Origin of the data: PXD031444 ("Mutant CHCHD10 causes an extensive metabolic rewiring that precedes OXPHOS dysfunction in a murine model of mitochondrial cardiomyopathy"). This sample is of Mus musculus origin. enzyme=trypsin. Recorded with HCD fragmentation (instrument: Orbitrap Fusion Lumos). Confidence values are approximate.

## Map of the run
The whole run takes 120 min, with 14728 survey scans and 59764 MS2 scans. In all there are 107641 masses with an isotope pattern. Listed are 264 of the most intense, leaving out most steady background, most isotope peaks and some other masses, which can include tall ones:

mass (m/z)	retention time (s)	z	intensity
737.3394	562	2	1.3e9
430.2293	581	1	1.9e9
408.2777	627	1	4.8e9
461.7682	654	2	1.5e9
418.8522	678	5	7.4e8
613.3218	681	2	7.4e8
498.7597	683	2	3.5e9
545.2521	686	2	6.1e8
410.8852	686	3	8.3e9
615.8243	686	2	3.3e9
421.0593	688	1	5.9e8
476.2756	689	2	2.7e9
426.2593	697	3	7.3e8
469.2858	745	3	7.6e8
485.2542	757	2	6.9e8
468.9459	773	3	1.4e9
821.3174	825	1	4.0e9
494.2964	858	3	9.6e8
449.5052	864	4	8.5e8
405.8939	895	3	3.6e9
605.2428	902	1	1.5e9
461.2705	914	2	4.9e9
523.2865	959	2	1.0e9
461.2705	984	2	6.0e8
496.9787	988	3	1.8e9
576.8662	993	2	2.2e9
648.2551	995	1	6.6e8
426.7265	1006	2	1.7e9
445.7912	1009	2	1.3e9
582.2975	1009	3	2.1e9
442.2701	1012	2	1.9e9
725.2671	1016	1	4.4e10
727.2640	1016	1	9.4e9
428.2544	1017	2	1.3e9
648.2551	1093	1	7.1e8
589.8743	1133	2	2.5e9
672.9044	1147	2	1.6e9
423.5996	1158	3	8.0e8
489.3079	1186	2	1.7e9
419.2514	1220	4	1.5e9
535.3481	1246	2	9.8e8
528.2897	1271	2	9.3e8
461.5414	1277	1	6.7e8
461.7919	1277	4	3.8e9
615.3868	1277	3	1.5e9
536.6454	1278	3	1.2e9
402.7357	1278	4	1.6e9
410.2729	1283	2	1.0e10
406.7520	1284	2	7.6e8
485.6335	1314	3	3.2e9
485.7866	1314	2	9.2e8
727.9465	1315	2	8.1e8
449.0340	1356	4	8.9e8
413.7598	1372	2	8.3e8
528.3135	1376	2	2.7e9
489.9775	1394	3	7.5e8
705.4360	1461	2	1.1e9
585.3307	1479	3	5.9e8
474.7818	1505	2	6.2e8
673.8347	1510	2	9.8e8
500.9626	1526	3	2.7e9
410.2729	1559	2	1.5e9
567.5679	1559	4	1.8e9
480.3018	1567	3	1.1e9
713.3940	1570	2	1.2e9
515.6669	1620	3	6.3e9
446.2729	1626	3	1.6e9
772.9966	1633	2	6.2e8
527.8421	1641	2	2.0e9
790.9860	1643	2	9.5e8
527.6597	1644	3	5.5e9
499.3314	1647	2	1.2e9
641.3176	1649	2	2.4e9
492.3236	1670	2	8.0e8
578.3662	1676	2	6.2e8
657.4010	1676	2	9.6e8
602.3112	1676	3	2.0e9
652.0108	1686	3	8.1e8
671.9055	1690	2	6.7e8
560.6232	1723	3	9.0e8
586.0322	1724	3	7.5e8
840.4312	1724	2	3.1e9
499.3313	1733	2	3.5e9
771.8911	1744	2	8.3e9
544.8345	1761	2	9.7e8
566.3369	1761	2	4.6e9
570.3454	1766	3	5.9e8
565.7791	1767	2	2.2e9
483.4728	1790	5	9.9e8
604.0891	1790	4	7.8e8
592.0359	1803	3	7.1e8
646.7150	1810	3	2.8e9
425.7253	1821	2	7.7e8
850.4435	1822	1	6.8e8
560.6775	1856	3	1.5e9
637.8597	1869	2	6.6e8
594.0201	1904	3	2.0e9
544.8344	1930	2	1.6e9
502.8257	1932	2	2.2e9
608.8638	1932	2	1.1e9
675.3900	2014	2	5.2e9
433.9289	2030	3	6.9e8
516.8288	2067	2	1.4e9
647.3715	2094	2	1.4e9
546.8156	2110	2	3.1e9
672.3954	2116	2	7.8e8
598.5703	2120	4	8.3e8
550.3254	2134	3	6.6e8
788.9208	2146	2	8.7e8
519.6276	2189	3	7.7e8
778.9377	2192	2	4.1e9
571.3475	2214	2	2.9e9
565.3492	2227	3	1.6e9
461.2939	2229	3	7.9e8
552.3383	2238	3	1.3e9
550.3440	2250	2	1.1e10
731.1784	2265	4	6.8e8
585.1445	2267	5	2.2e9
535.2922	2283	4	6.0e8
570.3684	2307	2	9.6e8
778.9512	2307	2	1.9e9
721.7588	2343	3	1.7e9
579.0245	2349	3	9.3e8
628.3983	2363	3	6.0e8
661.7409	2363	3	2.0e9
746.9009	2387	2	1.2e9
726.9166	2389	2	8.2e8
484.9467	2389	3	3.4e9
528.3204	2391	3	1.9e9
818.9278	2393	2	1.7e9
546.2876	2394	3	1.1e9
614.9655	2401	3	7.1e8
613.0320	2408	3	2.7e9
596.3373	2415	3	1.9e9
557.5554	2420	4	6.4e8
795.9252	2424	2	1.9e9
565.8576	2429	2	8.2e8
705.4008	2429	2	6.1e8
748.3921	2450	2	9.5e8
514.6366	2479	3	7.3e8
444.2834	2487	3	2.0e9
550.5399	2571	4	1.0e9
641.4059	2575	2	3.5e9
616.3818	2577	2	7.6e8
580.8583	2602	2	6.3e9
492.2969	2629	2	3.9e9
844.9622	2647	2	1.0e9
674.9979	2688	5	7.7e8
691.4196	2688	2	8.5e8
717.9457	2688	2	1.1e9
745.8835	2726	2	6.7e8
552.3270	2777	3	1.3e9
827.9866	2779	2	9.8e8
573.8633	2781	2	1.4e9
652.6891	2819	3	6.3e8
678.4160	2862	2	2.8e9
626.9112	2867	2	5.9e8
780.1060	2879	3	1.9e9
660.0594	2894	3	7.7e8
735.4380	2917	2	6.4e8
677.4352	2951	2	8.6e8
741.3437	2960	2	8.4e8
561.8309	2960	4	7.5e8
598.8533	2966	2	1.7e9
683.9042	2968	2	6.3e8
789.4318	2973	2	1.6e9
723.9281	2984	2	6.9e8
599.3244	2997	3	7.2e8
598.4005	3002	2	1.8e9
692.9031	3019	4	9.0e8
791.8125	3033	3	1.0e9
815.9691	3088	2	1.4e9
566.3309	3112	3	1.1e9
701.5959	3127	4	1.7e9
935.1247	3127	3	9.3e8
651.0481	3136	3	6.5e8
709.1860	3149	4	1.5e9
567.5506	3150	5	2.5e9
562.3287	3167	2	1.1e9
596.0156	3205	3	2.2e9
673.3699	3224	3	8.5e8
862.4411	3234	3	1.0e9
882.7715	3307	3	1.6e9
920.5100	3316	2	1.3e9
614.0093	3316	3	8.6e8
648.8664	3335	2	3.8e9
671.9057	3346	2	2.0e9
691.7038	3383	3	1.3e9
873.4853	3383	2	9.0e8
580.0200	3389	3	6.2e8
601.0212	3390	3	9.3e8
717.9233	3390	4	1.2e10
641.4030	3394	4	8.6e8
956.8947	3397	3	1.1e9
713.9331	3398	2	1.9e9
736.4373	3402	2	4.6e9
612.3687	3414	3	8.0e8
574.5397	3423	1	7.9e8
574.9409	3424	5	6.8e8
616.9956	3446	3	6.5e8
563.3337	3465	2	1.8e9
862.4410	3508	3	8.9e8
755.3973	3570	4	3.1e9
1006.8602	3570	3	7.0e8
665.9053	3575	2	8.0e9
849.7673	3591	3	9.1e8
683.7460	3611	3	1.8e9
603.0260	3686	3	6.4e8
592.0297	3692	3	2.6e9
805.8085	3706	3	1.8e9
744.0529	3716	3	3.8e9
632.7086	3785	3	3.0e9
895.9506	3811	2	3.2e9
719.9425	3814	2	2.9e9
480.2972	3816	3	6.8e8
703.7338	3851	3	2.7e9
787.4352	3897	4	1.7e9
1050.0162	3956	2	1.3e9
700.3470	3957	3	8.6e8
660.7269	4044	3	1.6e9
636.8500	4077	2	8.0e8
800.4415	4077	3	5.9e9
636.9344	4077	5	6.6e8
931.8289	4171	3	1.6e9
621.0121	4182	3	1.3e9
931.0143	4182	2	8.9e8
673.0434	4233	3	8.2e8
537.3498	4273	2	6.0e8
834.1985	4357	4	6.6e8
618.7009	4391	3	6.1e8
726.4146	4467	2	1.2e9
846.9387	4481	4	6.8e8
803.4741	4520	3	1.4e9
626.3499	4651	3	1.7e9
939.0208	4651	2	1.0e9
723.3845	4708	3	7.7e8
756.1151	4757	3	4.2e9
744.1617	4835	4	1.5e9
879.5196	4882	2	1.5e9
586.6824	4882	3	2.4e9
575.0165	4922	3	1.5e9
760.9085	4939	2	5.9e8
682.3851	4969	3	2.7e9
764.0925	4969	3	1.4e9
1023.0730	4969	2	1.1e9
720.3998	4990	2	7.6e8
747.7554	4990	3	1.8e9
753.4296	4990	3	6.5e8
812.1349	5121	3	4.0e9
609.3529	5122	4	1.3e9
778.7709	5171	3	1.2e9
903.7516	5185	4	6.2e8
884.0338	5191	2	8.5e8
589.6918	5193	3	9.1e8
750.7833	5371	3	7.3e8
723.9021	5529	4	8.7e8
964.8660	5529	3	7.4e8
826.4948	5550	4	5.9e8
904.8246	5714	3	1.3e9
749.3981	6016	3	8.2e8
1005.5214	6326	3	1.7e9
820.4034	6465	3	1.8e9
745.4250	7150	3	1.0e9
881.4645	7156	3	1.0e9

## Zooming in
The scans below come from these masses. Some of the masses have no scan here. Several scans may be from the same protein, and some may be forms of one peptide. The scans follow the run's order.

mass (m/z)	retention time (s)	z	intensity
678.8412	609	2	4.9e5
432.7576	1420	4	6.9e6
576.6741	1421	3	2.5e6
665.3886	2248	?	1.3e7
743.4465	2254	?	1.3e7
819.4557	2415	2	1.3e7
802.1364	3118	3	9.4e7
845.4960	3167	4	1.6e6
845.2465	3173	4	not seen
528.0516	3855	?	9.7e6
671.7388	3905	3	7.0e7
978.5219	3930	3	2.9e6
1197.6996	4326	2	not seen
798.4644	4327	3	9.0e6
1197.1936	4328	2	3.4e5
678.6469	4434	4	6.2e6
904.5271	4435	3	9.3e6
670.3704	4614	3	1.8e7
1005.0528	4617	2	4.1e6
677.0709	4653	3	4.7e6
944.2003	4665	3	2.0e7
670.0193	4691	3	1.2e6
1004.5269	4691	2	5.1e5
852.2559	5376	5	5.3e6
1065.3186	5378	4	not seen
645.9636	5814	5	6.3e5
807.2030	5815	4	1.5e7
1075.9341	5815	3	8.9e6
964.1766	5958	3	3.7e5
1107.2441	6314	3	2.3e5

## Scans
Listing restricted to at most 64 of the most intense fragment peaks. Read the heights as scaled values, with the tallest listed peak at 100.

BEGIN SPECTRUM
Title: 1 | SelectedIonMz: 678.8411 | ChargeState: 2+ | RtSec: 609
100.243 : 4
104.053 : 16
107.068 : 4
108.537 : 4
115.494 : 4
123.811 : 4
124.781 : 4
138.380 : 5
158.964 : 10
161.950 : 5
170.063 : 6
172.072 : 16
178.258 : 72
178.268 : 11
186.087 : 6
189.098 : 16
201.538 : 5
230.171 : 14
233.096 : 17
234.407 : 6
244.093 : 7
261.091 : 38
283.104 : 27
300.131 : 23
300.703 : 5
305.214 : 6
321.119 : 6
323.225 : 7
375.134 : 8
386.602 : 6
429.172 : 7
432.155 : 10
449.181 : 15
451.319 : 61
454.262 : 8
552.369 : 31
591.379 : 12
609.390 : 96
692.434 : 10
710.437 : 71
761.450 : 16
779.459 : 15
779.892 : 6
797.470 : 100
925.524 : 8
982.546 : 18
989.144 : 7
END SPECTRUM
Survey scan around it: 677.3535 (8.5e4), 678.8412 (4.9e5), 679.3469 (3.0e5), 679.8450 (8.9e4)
Possible sequences:
* MENGQSTGTK(tmtpro), probability 99%
Annotated peaks:
imm M: 104.053
internal NG: 172.072
internal GQ: 186.087
a2: 233.096
internal EN: 244.093
b2: 261.091
internal NGQ: 300.131
intact tag: 305.214
b3: 375.134
internal ENGQ: 429.172
b4: 432.155
y1: 451.319
y6-18^2+: 454.262
y2: 552.369
y3-18: 591.379
y3: 609.390
y4-18: 692.434
y4: 710.437
y5-18: 779.459
y5: 797.470
y6: 925.524
y7: 982.546

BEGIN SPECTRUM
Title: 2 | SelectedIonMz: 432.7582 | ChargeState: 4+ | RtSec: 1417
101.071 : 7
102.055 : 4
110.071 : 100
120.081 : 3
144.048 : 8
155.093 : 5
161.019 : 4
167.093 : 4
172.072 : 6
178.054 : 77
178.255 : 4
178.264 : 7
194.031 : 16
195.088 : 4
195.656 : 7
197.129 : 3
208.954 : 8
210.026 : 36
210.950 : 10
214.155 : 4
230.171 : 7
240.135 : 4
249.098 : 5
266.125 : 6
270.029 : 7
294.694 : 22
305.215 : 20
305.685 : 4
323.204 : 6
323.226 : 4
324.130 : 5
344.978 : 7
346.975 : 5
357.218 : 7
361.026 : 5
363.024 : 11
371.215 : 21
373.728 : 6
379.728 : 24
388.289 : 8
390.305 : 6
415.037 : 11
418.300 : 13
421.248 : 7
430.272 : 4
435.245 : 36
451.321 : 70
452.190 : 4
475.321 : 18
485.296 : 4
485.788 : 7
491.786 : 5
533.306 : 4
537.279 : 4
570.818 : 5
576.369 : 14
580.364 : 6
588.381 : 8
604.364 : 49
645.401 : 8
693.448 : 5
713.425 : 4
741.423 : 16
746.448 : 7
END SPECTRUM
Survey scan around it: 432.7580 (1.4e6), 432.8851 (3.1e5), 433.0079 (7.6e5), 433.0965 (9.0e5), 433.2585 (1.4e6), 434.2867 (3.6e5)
Possible sequences:
* (tmtpro)-IGEHQLTGHK(tmtpro), probability 99%
Annotated peaks:
imm Q: 101.071
imm E: 102.055
imm H: 110.071
internal GH-28: 167.093
internal GH: 195.088
internal HQ: 266.125
y2^2+: 294.694
intact tag: 305.215
y3^2+: 323.204
internal GEH: 324.130
b4^2+: 371.215
y4^2+: 373.728
a1: 390.305
b1: 418.300
y5^2+: 430.272
b5^2+: 435.245
y1: 451.321
internal GEHQ: 452.190
b2: 475.321
y6-18^2+: 485.296
y6-17^2+: 485.788
b6^2+: 491.786
b7-18^2+: 533.306
b8^2+: 570.818
a3: 576.369
y2: 588.381
b3: 604.364
y3: 645.401
a4: 713.425
b4: 741.423
y4: 746.448

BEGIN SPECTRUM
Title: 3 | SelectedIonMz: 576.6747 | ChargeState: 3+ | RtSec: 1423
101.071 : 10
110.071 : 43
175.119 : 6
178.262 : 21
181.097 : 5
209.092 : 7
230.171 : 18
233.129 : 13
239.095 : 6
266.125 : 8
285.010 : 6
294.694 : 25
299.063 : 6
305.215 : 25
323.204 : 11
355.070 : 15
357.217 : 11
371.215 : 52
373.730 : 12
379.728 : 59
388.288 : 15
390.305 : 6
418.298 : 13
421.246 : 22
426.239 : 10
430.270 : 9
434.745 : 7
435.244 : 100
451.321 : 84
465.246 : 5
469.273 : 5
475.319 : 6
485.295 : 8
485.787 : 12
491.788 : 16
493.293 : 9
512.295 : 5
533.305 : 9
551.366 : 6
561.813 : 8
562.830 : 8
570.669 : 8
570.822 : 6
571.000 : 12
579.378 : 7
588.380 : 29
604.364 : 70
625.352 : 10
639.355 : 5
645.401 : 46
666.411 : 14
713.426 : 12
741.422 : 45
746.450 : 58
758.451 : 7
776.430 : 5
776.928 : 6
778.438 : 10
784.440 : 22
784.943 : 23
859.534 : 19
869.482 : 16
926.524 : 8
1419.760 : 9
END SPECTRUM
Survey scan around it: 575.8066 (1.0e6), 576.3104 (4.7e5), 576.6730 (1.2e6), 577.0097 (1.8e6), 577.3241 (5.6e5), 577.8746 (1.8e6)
The same neutral mass as scan 2, in a different charge state and at about the same time. Recurring here: that scan's y1, y2, y2^2+, y3, y3^2+, y4, y4^2+ and y5^2+.
Possible sequences:
* (tmtpro)-IGEHQLTGHK(tmtpro), probability 99%
Annotated peaks:
imm Q: 101.071
imm H: 110.071
internal HQ: 266.125
y2^2+: 294.694
intact tag: 305.215
y3^2+: 323.204
b4^2+: 371.215
y4^2+: 373.730
a1: 390.305
b1: 418.298
b5-18^2+: 426.239
y5^2+: 430.270
b5^2+: 435.244
y1: 451.321
b2: 475.319
y6-18^2+: 485.295
y6-17^2+: 485.787
b6^2+: 491.788
b7-18^2+: 533.305
b8-18^2+: 561.813
y7^2+: 562.830
parent-18^3+: 570.669
b8^2+: 570.822
parent-17^3+: 571.000
y2: 588.380
b3: 604.364
b9^2+: 639.355
y3: 645.401
a4: 713.426
b4: 741.422
y4: 746.450
y5: 859.534
b5: 869.482

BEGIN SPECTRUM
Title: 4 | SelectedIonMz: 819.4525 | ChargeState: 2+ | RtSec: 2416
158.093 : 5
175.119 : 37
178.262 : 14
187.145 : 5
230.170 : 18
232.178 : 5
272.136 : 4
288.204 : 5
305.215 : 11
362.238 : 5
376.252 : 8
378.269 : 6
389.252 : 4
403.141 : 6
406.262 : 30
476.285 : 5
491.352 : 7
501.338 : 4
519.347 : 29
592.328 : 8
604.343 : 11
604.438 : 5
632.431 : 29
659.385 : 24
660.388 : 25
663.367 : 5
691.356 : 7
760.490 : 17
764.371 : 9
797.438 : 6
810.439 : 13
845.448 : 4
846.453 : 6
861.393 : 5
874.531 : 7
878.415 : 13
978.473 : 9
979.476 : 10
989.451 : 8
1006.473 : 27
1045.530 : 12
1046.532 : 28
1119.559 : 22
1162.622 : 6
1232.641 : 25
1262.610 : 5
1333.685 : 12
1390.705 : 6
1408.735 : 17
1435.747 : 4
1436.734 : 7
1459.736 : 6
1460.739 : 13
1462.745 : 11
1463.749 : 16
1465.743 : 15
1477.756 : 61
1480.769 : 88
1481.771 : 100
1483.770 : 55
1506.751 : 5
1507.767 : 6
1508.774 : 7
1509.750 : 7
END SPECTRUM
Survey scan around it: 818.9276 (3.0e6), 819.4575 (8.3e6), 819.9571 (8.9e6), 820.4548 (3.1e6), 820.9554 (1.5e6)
Possible sequences:
* (tmtpro)-TLIQNC(cam)GASTIR, probability 99%
Annotated peaks:
y1-17: 158.093
y1: 175.119
y2: 288.204
intact tag: 305.215
a1: 378.269
y3: 389.252
internal QNC(cam): 403.141
b1: 406.262
y4: 476.285
a2: 491.352
b2-18: 501.338
b2: 519.347
y6: 604.343
a3: 604.438
b3: 632.431
b4: 760.490
y7: 764.371
y8-17: 861.393
b5: 874.531
y8: 878.415
y9-17: 989.451
y9: 1006.473
y10: 1119.559
b8: 1162.622
y11: 1232.641
b10-17: 1333.685
Probable second peptide in the scan: (tmtpro)-ATDAEADVASLNR [z=2] - b3 592.328, y6 659.385, b4 663.367, y8 845.448, b7 978.473, y10 1045.530, b12 1462.745

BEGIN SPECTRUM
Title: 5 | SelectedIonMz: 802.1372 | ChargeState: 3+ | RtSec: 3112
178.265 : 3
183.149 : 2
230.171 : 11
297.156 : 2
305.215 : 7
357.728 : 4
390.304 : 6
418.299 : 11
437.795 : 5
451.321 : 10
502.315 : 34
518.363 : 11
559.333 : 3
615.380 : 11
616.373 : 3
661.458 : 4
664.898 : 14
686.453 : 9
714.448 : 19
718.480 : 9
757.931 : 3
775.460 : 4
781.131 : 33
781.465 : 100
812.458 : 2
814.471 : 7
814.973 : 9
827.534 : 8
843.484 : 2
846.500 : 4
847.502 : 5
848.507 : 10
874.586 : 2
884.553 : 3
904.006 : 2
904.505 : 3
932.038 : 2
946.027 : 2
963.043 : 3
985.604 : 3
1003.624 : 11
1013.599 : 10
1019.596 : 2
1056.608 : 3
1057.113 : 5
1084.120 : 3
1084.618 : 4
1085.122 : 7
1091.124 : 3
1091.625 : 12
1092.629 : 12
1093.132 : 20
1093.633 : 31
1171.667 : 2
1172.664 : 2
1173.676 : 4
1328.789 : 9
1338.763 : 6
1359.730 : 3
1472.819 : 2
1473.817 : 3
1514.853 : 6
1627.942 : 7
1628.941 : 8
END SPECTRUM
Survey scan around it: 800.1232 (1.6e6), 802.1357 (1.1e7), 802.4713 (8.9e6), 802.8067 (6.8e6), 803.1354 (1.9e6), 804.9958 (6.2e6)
Possible sequences: no confident match

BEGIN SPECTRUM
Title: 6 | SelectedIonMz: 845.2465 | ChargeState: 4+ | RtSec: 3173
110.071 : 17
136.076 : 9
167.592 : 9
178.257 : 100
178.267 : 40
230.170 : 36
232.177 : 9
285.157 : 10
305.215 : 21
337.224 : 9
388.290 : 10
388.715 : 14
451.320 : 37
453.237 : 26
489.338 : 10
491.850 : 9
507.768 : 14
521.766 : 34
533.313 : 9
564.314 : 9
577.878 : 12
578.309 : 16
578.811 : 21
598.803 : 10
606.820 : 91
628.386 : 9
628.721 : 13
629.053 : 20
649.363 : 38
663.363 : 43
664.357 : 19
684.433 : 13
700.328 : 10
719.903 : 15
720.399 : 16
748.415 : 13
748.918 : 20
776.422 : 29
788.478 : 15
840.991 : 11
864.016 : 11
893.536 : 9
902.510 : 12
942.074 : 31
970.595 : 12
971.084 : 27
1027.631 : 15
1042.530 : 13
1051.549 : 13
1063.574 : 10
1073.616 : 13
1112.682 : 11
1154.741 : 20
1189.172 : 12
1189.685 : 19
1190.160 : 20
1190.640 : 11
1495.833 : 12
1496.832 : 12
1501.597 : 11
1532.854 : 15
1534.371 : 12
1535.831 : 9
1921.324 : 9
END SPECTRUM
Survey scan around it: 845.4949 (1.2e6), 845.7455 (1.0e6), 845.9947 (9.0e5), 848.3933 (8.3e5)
Possible sequences:
* (tmtpro)-RAEDEHLGILGPPIHANVGDK(tmtpro)VK(tmtpro), probability 99%
Annotated peaks:
imm H: 110.071
internal ANV: 285.157
intact tag: 305.215
b4^2+: 388.715
y1: 451.320
b5^2+: 453.237
y3^2+: 491.850
b6^2+: 521.766
y5^2+: 577.878
b7^2+: 578.309
b7^2+ iso1: 578.811
b8^2+: 606.820
y12^3+: 628.386
y12^3+ iso1: 628.721
y12^3+ iso2: 629.053
b9^2+: 663.363
y7^2+: 684.433
b10^2+: 719.903
b10^2+ iso1: 720.399
b11^2+: 748.415
b11^2+ iso1: 748.918
b4: 776.422
y9^2+: 788.478
parent-17^4+: 840.991
y12^2+: 942.074
b6: 1042.530
y5: 1154.741
b11: 1495.833
b11 iso1: 1496.832

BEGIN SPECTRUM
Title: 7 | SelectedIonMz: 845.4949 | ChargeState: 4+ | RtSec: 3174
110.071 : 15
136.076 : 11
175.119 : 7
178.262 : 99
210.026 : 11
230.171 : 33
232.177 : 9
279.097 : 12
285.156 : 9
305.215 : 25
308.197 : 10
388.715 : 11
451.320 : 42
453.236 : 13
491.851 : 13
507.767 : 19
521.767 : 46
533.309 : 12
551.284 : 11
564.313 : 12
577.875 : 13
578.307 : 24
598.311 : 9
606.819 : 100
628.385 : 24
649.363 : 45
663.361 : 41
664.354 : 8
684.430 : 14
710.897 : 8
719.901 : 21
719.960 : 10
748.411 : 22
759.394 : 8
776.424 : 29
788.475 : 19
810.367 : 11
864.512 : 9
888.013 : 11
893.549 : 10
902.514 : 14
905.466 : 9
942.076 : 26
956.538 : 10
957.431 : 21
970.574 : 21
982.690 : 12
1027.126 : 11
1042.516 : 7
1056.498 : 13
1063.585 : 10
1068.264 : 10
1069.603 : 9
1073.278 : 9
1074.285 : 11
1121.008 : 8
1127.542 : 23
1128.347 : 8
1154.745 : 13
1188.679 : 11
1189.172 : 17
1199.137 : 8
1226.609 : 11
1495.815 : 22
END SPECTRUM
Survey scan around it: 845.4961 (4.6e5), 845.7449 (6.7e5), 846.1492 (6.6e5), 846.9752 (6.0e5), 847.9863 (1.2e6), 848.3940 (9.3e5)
Possible sequences:
* (tmtpro)-RAEDEHLGILGPPIHANVGDK(tmtpro)VK(tmtpro) picked at isotope +1, probability 99%
Annotated peaks:
imm H: 110.071
internal ANV: 285.156
intact tag: 305.215
internal PPI: 308.197
b4^2+: 388.715
y1: 451.320
b5^2+: 453.236
y3^2+: 491.851
b6^2+: 521.767
y5^2+: 577.875
b7^2+: 578.307
b8-17^2+: 598.311
b8^2+: 606.819
y12^3+: 628.385
b9^2+: 663.361
y7^2+: 684.430
b10-18^2+: 710.897
b10^2+: 719.901
b11^2+: 748.411
b4-17: 759.394
b4: 776.424
y9^2+: 788.475
y11^2+: 893.549
b5: 905.466
y12^2+: 942.076
y13^2+: 970.574
y3: 982.690
y14^2+: 1027.126
b6: 1042.516
y5: 1154.745
b11: 1495.815

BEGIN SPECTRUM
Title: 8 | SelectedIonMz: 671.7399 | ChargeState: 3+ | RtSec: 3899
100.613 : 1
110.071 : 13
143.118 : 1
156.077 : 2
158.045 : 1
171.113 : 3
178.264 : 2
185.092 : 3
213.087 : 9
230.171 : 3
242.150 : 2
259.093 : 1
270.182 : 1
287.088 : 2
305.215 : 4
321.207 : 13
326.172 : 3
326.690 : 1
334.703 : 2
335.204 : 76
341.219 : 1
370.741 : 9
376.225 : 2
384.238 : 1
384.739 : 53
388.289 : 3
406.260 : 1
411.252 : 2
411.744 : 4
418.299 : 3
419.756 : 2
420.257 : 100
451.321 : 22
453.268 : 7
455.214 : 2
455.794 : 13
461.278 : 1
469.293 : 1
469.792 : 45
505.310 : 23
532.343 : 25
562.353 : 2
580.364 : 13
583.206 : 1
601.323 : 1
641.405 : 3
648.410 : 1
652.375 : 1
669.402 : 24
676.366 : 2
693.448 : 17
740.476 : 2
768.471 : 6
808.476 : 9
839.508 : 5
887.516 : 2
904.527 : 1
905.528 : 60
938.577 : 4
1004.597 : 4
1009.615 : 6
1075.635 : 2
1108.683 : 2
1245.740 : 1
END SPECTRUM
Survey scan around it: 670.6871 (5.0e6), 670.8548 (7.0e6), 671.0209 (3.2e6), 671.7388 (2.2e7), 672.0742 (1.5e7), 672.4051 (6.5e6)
Possible sequences:
* (tmtpro)-LNHVAVAVPDLEK(tmtpro), probability 99%
Annotated peaks:
imm H: 110.071
internal VA-28: 143.118
internal VA: 171.113
internal PD-28: 185.092
internal PD: 213.087
internal AVA: 242.150
internal VAV: 270.182
intact tag: 305.215
internal PDL: 326.172
b3-17^2+: 326.690
b3^2+: 335.204
internal VAVA: 341.219
b4-17^2+: 376.225
b4^2+: 384.739
b5-18^2+: 411.252
b5-17^2+: 411.744
b1: 418.299
b5^2+: 420.257
y1: 451.321
y5^2+: 453.268
internal PDLE: 455.214
b6-17^2+: 461.278
b6^2+: 469.792
b7^2+: 505.310
b2: 532.343
y2-18: 562.353
y2: 580.364
a3: 641.405
b3-17: 652.375
b3: 669.402
y3: 693.448
a4: 740.476
b4: 768.471
y4: 808.476
b5: 839.508
y5-18: 887.516
y5: 905.528
b6: 938.577
y6: 1004.597
b7: 1009.615
y7: 1075.635
b8: 1108.683
y9: 1245.740

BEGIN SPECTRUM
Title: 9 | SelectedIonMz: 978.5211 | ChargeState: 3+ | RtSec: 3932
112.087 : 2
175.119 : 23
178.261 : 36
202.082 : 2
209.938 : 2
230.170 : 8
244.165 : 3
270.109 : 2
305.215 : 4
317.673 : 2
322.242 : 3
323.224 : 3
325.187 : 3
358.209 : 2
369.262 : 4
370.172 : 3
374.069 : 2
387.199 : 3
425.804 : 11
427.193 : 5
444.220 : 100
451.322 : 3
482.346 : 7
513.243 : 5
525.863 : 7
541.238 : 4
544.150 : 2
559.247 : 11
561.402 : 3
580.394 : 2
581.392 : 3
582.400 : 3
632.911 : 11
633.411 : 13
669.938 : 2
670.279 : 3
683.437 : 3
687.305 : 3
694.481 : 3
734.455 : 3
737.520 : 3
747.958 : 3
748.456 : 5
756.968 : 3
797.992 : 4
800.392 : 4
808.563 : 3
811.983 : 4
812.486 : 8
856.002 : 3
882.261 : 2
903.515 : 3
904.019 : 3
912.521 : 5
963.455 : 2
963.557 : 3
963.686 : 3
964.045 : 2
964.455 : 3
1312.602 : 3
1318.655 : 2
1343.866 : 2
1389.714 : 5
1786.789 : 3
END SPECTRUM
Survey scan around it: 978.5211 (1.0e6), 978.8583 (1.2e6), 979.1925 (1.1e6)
Possible sequences:
* (tmtpro)-K(tmtpro)LISVDTEQSNFYLQN(deam)GPDR, probability 99%
Annotated peaks:
imm R-17: 112.087
y1: 175.119
internal SN: 202.082
internal N(deam)GP: 270.109
intact tag: 305.215
b1^2+: 369.262
y3-17: 370.172
y3: 387.199
b2^2+: 425.804
y4-17: 427.193
y4: 444.220
b3^2+: 482.346
b4^2+: 525.863
y5-18: 541.238
y5: 559.247
b6^2+: 632.911
b6^2+ iso1: 633.411
y6-17: 670.279
b7^2+: 683.437
y6: 687.305
b1: 737.520
b8^2+: 747.958
b8^2+ iso1: 748.456
y7: 800.392
b9^2+: 811.983
b9^2+ iso1: 812.486
b11-18^2+: 903.515
b11-18^2+ iso1: 904.019
b11^2+: 912.521
y8: 963.455
b3: 963.686

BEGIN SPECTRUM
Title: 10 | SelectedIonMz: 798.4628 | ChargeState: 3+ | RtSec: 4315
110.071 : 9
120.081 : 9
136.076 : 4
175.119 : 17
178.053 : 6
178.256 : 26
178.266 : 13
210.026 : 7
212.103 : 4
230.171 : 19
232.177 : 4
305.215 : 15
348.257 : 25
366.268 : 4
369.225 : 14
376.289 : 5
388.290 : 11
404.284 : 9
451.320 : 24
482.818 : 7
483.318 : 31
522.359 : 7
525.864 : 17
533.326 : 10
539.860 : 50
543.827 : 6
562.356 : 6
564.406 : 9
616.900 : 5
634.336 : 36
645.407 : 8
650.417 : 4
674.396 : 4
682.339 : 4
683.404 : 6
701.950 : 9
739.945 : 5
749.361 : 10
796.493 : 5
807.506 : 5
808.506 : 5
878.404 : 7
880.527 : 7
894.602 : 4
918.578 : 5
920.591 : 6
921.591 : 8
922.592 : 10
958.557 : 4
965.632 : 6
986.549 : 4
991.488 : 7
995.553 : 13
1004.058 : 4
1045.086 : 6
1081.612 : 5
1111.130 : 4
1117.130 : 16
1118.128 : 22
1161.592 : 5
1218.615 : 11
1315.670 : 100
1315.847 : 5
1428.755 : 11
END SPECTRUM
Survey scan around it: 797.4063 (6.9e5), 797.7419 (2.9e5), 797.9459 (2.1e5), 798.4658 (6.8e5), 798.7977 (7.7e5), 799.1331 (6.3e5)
Possible sequences:
* (tmtpro)-VEK(tmtpro)IPGGIIEDSC(cam)VLR, probability 99%
Annotated peaks:
y1: 175.119
internal PGG: 212.103
intact tag: 305.215
a1: 376.289
b1: 404.284
b3^2+: 483.318
b2: 533.326
b4^2+: 539.860
internal EK(tmtpro): 562.356
b6^2+: 616.900
y5: 634.336
b7^2+: 645.407
b8^2+: 701.950
y6: 749.361
y7: 878.404
b11^2+: 880.527
b3: 965.632
y15-18^2+: 986.549
y8: 991.488
y15^2+: 995.553
b13^2+: 1004.058
b14-17^2+: 1045.086
y10: 1161.592
y11: 1218.615
y12: 1315.670
y13: 1428.755

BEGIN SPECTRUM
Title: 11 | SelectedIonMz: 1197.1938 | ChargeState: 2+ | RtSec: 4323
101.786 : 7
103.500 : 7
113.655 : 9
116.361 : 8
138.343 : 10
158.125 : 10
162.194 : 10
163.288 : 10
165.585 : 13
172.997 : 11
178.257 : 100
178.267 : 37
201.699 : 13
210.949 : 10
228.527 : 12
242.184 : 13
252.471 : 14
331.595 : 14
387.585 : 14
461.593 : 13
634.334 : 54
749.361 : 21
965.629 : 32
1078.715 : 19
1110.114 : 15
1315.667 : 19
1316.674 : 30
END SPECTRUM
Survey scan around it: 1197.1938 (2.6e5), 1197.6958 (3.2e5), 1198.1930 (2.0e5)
The same neutral mass as scan 10, in a different charge state and at about the same time. Recurring here: that scan's b3, y5, y6 and y12.
Possible sequences:
* (tmtpro)-VEK(tmtpro)IPGGIIEDSC(cam)VLR, probability 90%
Annotated peaks:
y5: 634.334
y6: 749.361
b3: 965.629
b4: 1078.715
y12: 1315.667

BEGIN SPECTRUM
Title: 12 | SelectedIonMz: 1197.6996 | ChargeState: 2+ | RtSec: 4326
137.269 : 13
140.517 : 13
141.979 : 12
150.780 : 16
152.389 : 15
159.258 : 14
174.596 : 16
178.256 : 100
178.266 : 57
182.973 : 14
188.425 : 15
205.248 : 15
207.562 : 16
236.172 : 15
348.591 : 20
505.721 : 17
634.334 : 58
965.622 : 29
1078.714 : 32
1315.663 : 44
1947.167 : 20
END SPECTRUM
Possible sequences:
* (tmtpro)-VEK(tmtpro)IPGGIIEDSC(cam)VLR picked at isotope +1, probability 60%
Annotated peaks:
y5: 634.334
b3: 965.622
b4: 1078.714
y12: 1315.663

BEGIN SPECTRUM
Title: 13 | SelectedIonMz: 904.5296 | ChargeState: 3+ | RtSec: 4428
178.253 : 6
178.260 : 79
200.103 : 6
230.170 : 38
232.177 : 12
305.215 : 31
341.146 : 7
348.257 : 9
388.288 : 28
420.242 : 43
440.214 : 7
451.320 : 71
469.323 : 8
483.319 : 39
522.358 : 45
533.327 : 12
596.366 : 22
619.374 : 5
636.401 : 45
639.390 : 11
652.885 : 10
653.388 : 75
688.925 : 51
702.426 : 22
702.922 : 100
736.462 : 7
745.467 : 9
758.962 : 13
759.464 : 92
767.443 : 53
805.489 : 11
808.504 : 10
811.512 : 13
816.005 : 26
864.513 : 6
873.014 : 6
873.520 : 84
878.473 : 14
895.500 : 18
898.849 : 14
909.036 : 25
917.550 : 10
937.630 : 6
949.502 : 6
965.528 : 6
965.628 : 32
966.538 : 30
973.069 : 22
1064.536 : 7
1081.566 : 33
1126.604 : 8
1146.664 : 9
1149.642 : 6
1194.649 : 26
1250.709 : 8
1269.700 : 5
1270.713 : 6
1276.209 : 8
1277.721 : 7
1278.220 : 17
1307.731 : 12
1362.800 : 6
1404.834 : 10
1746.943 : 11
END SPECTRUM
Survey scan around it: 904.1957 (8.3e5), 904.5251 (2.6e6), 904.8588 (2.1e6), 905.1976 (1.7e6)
Possible sequences:
* (tmtpro)-DLK(tmtpro)PENVLLDAQMNAK(tmtpro), probability 99%
Annotated peaks:
internal AQ: 200.103
intact tag: 305.215
internal PEN: 341.146
b1: 420.242
internal PENV: 440.214
y1: 451.320
b3^2+: 483.319
y2: 522.358
b2: 533.327
b5^2+: 596.366
y3-17: 619.374
y3: 636.401
b6^2+: 653.388
b7^2+: 702.922
b8^2+: 759.464
y4: 767.443
b9^2+: 816.005
b10-18^2+: 864.513
b10^2+: 873.520
y5-17: 878.473
y5: 895.500
parent-17^3+: 898.849
b11^2+: 909.036
a3: 937.630
b3: 965.628
y6: 966.538
b12^2+: 973.069
y7-17: 1064.536
y7: 1081.566
y15^2+: 1146.664
y8: 1194.649
y9: 1307.731
b7: 1404.834
y13: 1746.943

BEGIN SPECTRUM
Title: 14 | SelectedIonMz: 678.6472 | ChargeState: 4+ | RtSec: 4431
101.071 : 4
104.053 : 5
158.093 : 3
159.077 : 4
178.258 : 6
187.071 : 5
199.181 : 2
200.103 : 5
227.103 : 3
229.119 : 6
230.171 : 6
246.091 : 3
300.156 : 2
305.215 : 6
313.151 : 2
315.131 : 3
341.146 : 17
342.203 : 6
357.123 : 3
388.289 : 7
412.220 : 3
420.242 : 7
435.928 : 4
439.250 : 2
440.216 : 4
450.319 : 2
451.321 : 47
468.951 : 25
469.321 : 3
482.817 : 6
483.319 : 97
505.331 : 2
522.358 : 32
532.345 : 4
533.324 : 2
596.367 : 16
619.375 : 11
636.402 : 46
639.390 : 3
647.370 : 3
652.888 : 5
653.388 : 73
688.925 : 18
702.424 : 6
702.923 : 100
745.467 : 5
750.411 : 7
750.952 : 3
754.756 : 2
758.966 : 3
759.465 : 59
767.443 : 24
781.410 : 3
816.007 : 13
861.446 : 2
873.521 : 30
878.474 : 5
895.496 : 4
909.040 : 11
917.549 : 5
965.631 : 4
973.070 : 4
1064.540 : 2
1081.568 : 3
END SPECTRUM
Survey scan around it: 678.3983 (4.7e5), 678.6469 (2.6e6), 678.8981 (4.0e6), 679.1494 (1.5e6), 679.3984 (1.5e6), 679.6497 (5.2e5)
Same neutral mass as scan 13, at another charge and at about the same time. The peaks in common include that scan's b11^2+, b12^2+, y1, y2, y3, y4, y5 and y7.
Possible sequences:
* (tmtpro)-DLK(tmtpro)PENVLLDAQMNAK(tmtpro), probability 99%
Annotated peaks:
imm Q: 101.071
imm M: 104.053
internal DA-28: 159.077
internal DA: 187.071
internal AQ: 200.103
internal PE: 227.103
internal LD: 229.119
internal MN: 246.091
internal LDA: 300.156
intact tag: 305.215
internal DAQ: 315.131
internal PEN: 341.146
internal LLD: 342.203
b1: 420.242
internal PENV: 440.216
y1: 451.321
b3^2+: 483.319
a2: 505.331
y2: 522.358
b2: 533.324
b5^2+: 596.367
y3-17: 619.375
y3: 636.402
b6^2+: 653.388
b7^2+: 702.923
y4-17: 750.411
b8-17^2+: 750.952
b8^2+: 759.465
y4: 767.443
b9^2+: 816.007
b10^2+: 873.521
y5-17: 878.474
y5: 895.496
b11^2+: 909.040
b3: 965.631
b12^2+: 973.070
y7-17: 1064.540
y7: 1081.568

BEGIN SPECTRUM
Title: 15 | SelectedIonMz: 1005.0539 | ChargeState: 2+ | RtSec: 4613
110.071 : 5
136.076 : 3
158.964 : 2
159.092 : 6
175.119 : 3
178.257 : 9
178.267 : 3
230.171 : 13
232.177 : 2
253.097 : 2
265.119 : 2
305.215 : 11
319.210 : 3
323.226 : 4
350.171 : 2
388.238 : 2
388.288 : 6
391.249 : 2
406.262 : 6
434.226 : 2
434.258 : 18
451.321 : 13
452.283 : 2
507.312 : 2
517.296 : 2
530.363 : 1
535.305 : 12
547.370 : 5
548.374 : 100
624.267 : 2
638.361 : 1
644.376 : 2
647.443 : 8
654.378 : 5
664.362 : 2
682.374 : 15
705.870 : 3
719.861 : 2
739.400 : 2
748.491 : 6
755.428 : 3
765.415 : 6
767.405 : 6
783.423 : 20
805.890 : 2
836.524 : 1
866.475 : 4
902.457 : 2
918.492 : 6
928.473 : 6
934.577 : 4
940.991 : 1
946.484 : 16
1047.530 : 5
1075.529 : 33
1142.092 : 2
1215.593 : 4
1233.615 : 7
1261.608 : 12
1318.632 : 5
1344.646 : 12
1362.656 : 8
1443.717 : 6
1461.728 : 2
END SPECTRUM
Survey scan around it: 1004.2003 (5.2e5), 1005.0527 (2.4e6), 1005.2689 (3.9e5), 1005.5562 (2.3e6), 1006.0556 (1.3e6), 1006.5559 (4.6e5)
Possible sequences:
* (tmtpro)-ETFTYEWTVPK(tmtpro), probability 99%
Annotated peaks:
imm Y: 136.076
imm W: 159.092
internal TY: 265.119
intact tag: 305.215
internal TFT: 350.171
a1: 406.262
b1: 434.258
y1: 451.321
a2: 507.312
b2-18: 517.296
y2-18: 530.363
b2: 535.305
y2: 548.374
y3: 647.443
a3: 654.378
y8^2+: 664.362
b3: 682.374
y4: 748.491
a4: 755.428
b4-18: 765.415
b4: 783.423
a5: 918.492
b5-18: 928.473
y5: 934.577
b5: 946.484
a6: 1047.530
b6: 1075.529
a7: 1233.615
b7: 1261.608
b8-18: 1344.646
b8: 1362.656
b9-18: 1443.717
b9: 1461.728

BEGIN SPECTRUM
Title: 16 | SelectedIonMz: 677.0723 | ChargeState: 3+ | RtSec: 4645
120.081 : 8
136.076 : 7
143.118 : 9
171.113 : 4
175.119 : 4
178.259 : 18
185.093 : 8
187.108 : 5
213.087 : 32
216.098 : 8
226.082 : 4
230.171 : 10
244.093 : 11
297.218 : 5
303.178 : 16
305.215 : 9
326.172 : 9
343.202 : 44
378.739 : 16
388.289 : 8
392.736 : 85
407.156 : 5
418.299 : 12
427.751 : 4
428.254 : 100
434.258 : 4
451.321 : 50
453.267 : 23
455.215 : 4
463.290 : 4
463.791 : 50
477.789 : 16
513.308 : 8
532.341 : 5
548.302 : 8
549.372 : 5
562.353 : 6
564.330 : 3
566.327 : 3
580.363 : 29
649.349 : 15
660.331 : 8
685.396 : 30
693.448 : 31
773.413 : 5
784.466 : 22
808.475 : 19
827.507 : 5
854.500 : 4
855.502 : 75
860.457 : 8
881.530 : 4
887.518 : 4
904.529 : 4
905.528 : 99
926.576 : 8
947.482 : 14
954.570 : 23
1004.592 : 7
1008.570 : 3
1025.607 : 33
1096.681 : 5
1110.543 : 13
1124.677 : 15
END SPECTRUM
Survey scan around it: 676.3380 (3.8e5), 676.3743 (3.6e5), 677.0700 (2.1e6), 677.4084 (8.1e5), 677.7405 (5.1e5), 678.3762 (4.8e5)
Against scan 8, this peptide measures about 16.00 Da heavier. Recurring here: scan 8's b2, y1, y2, y3, y4, y5, y5^2+ and y6. Shifted by that mass, divided by the ion's charge: scan 8's b3 to 685.396, b3^2+ to 343.202, b4 to 784.466, b4^2+ to 392.736, b5 to 855.502.
Possible sequences:
* (tmtpro)-LNH(ox)VAVAVPDLEK(tmtpro), probability 90%
Annotated peaks:
internal VA-28: 143.118
internal VA: 171.113
internal PD-28: 185.093
internal PD: 213.087
intact tag: 305.215
internal PDL: 326.172
b3^2+: 343.202
b4^2+: 392.736
b1: 418.299
b5^2+: 428.254
y1: 451.321
y5^2+: 453.267
internal PDLE: 455.215
b6^2+: 477.789
b7^2+: 513.308
b2: 532.341
y2-18: 562.353
y2: 580.363
b3: 685.396
y3: 693.448
b4: 784.466
y4: 808.475
a5: 827.507
b5: 855.502
y5-18: 887.518
y5: 905.528
a6: 926.576
b6: 954.570
y6: 1004.592
b7: 1025.607
a8: 1096.681
b8: 1124.677

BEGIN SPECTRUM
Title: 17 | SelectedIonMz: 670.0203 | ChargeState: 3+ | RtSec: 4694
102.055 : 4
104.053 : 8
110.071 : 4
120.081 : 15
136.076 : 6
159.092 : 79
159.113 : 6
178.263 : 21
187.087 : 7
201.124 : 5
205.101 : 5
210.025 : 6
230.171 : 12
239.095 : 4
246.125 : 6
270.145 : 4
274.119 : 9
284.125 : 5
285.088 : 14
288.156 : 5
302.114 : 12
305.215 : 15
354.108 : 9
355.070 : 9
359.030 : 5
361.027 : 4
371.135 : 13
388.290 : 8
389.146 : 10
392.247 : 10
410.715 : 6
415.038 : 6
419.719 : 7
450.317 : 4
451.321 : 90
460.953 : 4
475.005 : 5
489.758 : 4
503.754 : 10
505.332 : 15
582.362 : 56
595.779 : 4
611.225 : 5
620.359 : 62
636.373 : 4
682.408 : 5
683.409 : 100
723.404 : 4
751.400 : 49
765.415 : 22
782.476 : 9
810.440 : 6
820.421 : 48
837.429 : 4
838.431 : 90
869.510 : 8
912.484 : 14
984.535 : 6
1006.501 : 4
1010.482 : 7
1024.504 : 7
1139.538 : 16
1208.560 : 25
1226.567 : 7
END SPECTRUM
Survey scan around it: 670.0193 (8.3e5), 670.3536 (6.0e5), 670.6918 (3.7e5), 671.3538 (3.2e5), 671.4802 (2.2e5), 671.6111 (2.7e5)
Possible sequences:
* (tmtpro)-SIDMSWDSVTMK(tmtpro), probability 99%
Annotated peaks:
imm M: 104.053
imm W: 159.092
internal VT: 201.124
internal SW-28: 246.125
internal SVT-18: 270.145
internal SW: 274.119
internal SVT: 288.156
internal WD: 302.114
intact tag: 305.215
internal SWD-18: 371.135
internal SWD: 389.146
b1: 392.247
y1: 451.321
b2: 505.332
y2: 582.362
b3: 620.359
y3: 683.409
a4: 723.404
b4: 751.400
y4: 782.476
a5: 810.440
b5-18: 820.421
b5: 838.431
y5: 869.510
y6: 984.535
b6-18: 1006.501
b6: 1024.504
b7: 1139.538
b8-18: 1208.560
b8: 1226.567

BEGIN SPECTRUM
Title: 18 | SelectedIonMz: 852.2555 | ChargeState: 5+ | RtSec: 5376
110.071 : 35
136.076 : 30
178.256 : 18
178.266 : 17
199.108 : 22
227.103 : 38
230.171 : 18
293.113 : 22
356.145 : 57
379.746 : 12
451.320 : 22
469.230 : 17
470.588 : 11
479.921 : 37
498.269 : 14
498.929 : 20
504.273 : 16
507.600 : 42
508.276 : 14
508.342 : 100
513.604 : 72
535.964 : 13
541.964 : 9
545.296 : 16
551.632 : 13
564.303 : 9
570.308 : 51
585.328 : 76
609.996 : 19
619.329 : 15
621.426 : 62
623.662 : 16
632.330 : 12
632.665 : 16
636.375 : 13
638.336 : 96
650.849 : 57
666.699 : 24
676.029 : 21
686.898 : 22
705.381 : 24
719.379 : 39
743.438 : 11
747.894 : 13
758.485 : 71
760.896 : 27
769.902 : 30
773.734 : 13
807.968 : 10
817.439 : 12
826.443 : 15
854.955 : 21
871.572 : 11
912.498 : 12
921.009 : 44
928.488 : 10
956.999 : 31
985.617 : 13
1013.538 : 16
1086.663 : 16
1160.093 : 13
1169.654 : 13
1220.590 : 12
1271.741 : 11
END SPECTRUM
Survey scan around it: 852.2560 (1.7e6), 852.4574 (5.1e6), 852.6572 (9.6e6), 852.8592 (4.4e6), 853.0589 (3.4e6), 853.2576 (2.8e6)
Possible sequences:
* (tmtpro)-K(tmtpro)MGEDMHTIGFGIYEVPEELTGQTNIHLGK(tmtpro), probability 99%
Annotated peaks:
imm H: 110.071
imm Y: 136.076
internal PE-28: 199.108
internal PE: 227.103
internal YE: 293.113
internal PEE: 356.145
y4^2+: 379.746
y1: 451.320
internal PEEL: 469.230
b7^3+: 479.921
y2: 508.342
b8^3+: 513.604
b10^3+: 570.308
b5^2+: 585.328
b11^3+: 619.329
y3: 621.426
y9^2+: 636.375
b12^3+: 638.336
b6^2+: 650.849
b13^3+: 676.029
y10^2+: 686.898
b7^2+: 719.379
y11^2+: 743.438
y4: 758.485
b8-18^2+: 760.896
b8^2+: 769.902
y12^2+: 807.968
b9-18^2+: 817.439
b9^2+: 826.443
b10^2+: 854.955
y5: 871.572
y14-17^2+: 912.498
y14^2+: 921.009
b11^2+: 928.488
b12^2+: 956.999
y6: 985.617
b13^2+: 1013.538
y7: 1086.663
b5: 1169.654
y9: 1271.741

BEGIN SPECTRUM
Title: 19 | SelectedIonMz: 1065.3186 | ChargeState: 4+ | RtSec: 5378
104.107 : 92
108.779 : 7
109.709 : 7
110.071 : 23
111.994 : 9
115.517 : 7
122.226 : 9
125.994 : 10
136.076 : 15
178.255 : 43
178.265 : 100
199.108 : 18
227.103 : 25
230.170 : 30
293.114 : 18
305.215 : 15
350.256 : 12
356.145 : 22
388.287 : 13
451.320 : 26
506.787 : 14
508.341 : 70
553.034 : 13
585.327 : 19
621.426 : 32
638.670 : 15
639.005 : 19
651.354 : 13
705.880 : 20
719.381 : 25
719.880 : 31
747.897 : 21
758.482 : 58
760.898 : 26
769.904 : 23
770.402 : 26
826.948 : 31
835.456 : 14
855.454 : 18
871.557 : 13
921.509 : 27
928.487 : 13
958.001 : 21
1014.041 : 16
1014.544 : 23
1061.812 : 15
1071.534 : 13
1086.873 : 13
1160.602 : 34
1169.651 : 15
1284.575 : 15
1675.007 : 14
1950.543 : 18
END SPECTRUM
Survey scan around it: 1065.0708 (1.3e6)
Against scan 18, the neutral mass is about 1.00 Da heavier. The peaks in common include that scan's b7^2+, b8^2+, b11^2+, y1, y2, y3, y4 and y5. Moved by the same mass, divided by the ion's charge: that scan's y14^2+ to 921.509.
Possible sequences:
* (tmtpro)-K(tmtpro)MGEDMHTIGFGIYEVPEELTGQTN(deam)IHLGK(tmtpro), probability 50%
* (tmtpro)-K(tmtpro)MGEDMHTIGFGIYEVPEELTGQTNIHLGK(tmtpro) picked at isotope +1, probability 25%
* (tmtpro)-K(tmtpro)MGEDMHTIGFGIYEVPEELTGQ(deam)TNIHLGK(tmtpro), probability 10%
Either deamidation, or the instrument picked a heavier isotope.
Annotated peaks, taking the likeliest candidate:
imm H: 110.071
imm Y: 136.076
intact tag: 305.215
internal PEE: 356.145
y1: 451.320
y2: 508.341
b5^2+: 585.327
y3: 621.426
b7^2+: 719.381
b7^2+ iso1: 719.880
y4: 758.482
b8-18^2+: 760.898
b8^2+: 769.904
b8^2+ iso1: 770.402
y5: 871.557
y14^2+: 921.509
b11^2+: 928.487
b5: 1169.651

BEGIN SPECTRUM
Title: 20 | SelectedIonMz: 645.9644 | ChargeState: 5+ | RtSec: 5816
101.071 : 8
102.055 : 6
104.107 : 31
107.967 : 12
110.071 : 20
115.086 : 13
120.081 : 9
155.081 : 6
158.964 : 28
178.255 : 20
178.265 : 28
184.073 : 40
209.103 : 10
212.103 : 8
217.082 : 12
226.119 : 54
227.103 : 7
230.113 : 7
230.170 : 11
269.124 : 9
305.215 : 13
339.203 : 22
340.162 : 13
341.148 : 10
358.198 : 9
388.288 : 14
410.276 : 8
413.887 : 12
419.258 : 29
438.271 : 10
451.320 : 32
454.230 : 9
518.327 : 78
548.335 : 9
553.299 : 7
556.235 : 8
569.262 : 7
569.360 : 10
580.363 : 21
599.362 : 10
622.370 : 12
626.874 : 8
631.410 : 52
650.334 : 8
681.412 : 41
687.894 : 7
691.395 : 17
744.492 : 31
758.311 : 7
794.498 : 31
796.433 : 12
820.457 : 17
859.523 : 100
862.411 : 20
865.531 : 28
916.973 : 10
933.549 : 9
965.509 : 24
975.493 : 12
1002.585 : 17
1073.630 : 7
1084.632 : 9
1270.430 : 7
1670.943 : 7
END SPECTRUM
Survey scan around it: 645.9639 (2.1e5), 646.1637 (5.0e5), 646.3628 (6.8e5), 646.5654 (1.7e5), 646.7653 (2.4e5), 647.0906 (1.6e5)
Possible sequences:
* (tmtpro)-NVLLDPQLVPGGGASEMAVAHALTEK(tmtpro), probability 99%
Annotated peaks:
imm Q: 101.071
imm E: 102.055
imm H: 110.071
internal PG: 155.081
internal AH: 209.103
internal PGG: 212.103
internal SE: 217.082
internal PQ: 226.119
internal PGGG: 269.124
intact tag: 305.215
internal PQL: 339.203
internal PGGGA: 340.162
internal DPQ: 341.148
b1: 419.258
internal PQLV: 438.271
y1: 451.320
internal LDPQ: 454.230
b2: 518.327
y2: 580.363
y9^2+: 622.370
b3: 631.410
y3: 681.412
y10^2+: 687.894
b4: 744.492
y4: 794.498
b5: 859.523
y5: 865.531
y16^2+: 916.973
y17^2+: 965.509
y6: 1002.585
y7: 1073.630
b7: 1084.632

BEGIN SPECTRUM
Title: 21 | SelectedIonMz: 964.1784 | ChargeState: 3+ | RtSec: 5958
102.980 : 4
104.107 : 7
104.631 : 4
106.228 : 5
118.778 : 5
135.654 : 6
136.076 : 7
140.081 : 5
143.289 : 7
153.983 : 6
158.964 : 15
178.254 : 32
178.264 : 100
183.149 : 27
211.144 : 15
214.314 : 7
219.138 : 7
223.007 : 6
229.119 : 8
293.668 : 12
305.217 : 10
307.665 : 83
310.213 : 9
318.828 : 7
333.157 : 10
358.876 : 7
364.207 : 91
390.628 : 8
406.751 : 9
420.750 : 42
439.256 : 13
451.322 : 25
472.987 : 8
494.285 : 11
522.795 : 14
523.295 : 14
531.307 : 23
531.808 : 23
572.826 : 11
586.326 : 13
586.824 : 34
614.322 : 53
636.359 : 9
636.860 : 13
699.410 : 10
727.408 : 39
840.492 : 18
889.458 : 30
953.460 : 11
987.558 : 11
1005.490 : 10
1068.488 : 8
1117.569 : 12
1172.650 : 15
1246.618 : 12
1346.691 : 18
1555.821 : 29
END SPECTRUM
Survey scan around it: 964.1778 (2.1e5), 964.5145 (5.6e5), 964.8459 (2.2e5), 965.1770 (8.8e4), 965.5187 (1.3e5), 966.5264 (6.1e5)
Possible sequences:
* (tmtpro)-DGHLLFGQVPLVEIDGM(ox)MLTQTR, probability 50%
* (tmtpro)-DGHLLFGQVPLVEIDGMM(ox)LTQTR, probability 40%
The fragments leave the site open.
Annotated peaks, taking the likeliest candidate:
internal PL-28: 183.149
internal PL: 211.144
internal VE: 229.119
intact tag: 305.217
b3^2+: 307.665
internal VPL: 310.213
internal FGQ: 333.157
b4^2+: 364.207
b5^2+: 420.750
internal PLVE: 439.256
b6^2+: 494.285
b7^2+: 522.795
b7^2+ iso1: 523.295
a3: 586.326
b8^2+: 586.824
b3: 614.322
b9^2+: 636.359
b9^2+ iso1: 636.860
a4: 699.410
b4: 727.408
b5: 840.492
y8-64: 889.458
y8: 953.460
b6: 987.558
y9: 1068.488
y10-64: 1117.569
b8: 1172.650
y11-64: 1246.618
y14-64: 1555.821

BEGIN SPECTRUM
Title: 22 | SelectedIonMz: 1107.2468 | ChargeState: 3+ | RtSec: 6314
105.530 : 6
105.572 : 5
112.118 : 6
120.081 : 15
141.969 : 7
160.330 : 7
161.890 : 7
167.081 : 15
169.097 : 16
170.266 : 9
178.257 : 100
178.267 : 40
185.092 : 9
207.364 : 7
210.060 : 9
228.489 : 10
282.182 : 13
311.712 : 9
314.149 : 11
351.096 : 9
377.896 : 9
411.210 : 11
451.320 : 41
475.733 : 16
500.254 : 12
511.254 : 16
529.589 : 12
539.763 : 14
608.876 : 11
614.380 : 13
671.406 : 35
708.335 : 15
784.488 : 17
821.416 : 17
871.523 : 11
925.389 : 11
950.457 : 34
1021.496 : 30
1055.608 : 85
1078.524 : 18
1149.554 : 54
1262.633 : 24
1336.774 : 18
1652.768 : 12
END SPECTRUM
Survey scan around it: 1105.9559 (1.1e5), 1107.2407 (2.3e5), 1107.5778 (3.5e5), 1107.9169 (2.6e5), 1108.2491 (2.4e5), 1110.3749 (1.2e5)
Possible sequences:
* (tmtpro)-NEC(cam)LEAGALFQDPSFPALPSSLGYK(tmtpro), probability 99%
Annotated peaks:
imm F: 120.081
internal PS-18: 167.081
internal PA: 169.097
internal PS: 185.092
internal PAL: 282.182
y1: 451.320
internal PSFPA: 500.254
y2: 614.380
y3: 671.406
b3: 708.335
y4: 784.488
b4: 821.416
y5: 871.523
b5: 950.457
b6: 1021.496
y7: 1055.608
b7: 1078.524
b8: 1149.554
b9: 1262.633
y10: 1336.774

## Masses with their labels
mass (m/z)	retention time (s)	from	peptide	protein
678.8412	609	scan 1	MENGQSTGTK(tmtpro)	Puf60
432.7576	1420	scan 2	(tmtpro)-IGEHQLTGHK(tmtpro)	Prkaa2
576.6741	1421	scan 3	(tmtpro)-IGEHQLTGHK(tmtpro)	Prkaa2
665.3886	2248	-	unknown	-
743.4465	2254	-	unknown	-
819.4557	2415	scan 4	(tmtpro)-TLIQNC(cam)GASTIR	Cct3
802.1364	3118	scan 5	unknown	-
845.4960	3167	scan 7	(tmtpro)-RAEDEHLGILGPPIHANVGDK(tmtpro)VK(tmtpro) picked at isotope +1	Cp
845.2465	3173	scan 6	(tmtpro)-RAEDEHLGILGPPIHANVGDK(tmtpro)VK(tmtpro)	Cp
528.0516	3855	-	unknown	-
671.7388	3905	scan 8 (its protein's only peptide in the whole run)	(tmtpro)-LNHVAVAVPDLEK(tmtpro)	Mcee (rests on one peptide)
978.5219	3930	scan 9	(tmtpro)-K(tmtpro)LISVDTEQSNFYLQN(deam)GPDR	Cp
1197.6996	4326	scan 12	(tmtpro)-VEK(tmtpro)IPGGIIEDSC(cam)VLR picked at isotope +1 (uncertain)	Cct3, if the peptide is right
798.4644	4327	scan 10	(tmtpro)-VEK(tmtpro)IPGGIIEDSC(cam)VLR	Cct3
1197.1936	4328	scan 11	(tmtpro)-VEK(tmtpro)IPGGIIEDSC(cam)VLR	Cct3
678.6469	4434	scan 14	(tmtpro)-DLK(tmtpro)PENVLLDAQMNAK(tmtpro)	Prkaa2
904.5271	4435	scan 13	(tmtpro)-DLK(tmtpro)PENVLLDAQMNAK(tmtpro)	Prkaa2
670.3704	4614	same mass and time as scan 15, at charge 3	(tmtpro)-ETFTYEWTVPK(tmtpro)	Cp
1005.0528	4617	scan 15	(tmtpro)-ETFTYEWTVPK(tmtpro)	Cp
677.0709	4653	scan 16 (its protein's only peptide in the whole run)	(tmtpro)-LNH(ox)VAVAVPDLEK(tmtpro)	Mcee (rests on one peptide)
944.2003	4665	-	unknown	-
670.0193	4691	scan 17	(tmtpro)-SIDMSWDSVTMK(tmtpro)	Puf60
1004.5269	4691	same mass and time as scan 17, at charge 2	(tmtpro)-SIDMSWDSVTMK(tmtpro)	Puf60
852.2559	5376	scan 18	(tmtpro)-K(tmtpro)MGEDMHTIGFGIYEVPEELTGQTNIHLGK(tmtpro)	Capn2
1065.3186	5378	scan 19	(tmtpro)-K(tmtpro)MGEDMHTIGFGIYEVPEELTGQTN(deam)IHLGK(tmtpro) (uncertain)	Capn2
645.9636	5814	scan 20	(tmtpro)-NVLLDPQLVPGGGASEMAVAHALTEK(tmtpro)	Cct3
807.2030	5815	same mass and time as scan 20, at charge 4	(tmtpro)-NVLLDPQLVPGGGASEMAVAHALTEK(tmtpro)	Cct3
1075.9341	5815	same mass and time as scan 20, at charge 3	(tmtpro)-NVLLDPQLVPGGGASEMAVAHALTEK(tmtpro)	Cct3
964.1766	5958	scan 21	(tmtpro)-DGHLLFGQVPLVEIDGM(ox)MLTQTR (site uncertain)	Gsta4
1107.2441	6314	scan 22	(tmtpro)-NEC(cam)LEAGALFQDPSFPALPSSLGYK(tmtpro)	Capn2

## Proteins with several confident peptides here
- Scans 1 and 17: 2 peptides of Poly(U)-binding-splicing factor PUF60 (Puf60, Q3UEB3). These scans cover residues 49-58 and 162-173 of its 564 residues.
- Scans 2, 3, 13 and 14: 2 peptides of 5'-AMP-activated protein kinase catalytic subunit alpha-2 (Prkaa2, Q8BRK8). These scans cover residues 32-41 and 139-154 of its 552 residues.
- Scans 4, 10, 11 and 20: 3 peptides of T-complex protein 1 subunit gamma (Cct3, P80318). These scans cover residues 201-216, 400-425 and 450-461 of its 545 residues. Scan 12 may belong here too.
- Scans 6, 7, 9 and 15: 3 peptides of Ceruloplasmin (Cp, Q61147). These scans cover residues 43-62, 508-518 and 794-816 of its 1061 residues.
- Scans 18, 19 and 22: 2 peptides of Calpain-2 catalytic subunit (Capn2, O08529). These scans cover residues 37-61 and 421-450 of its 700 residues.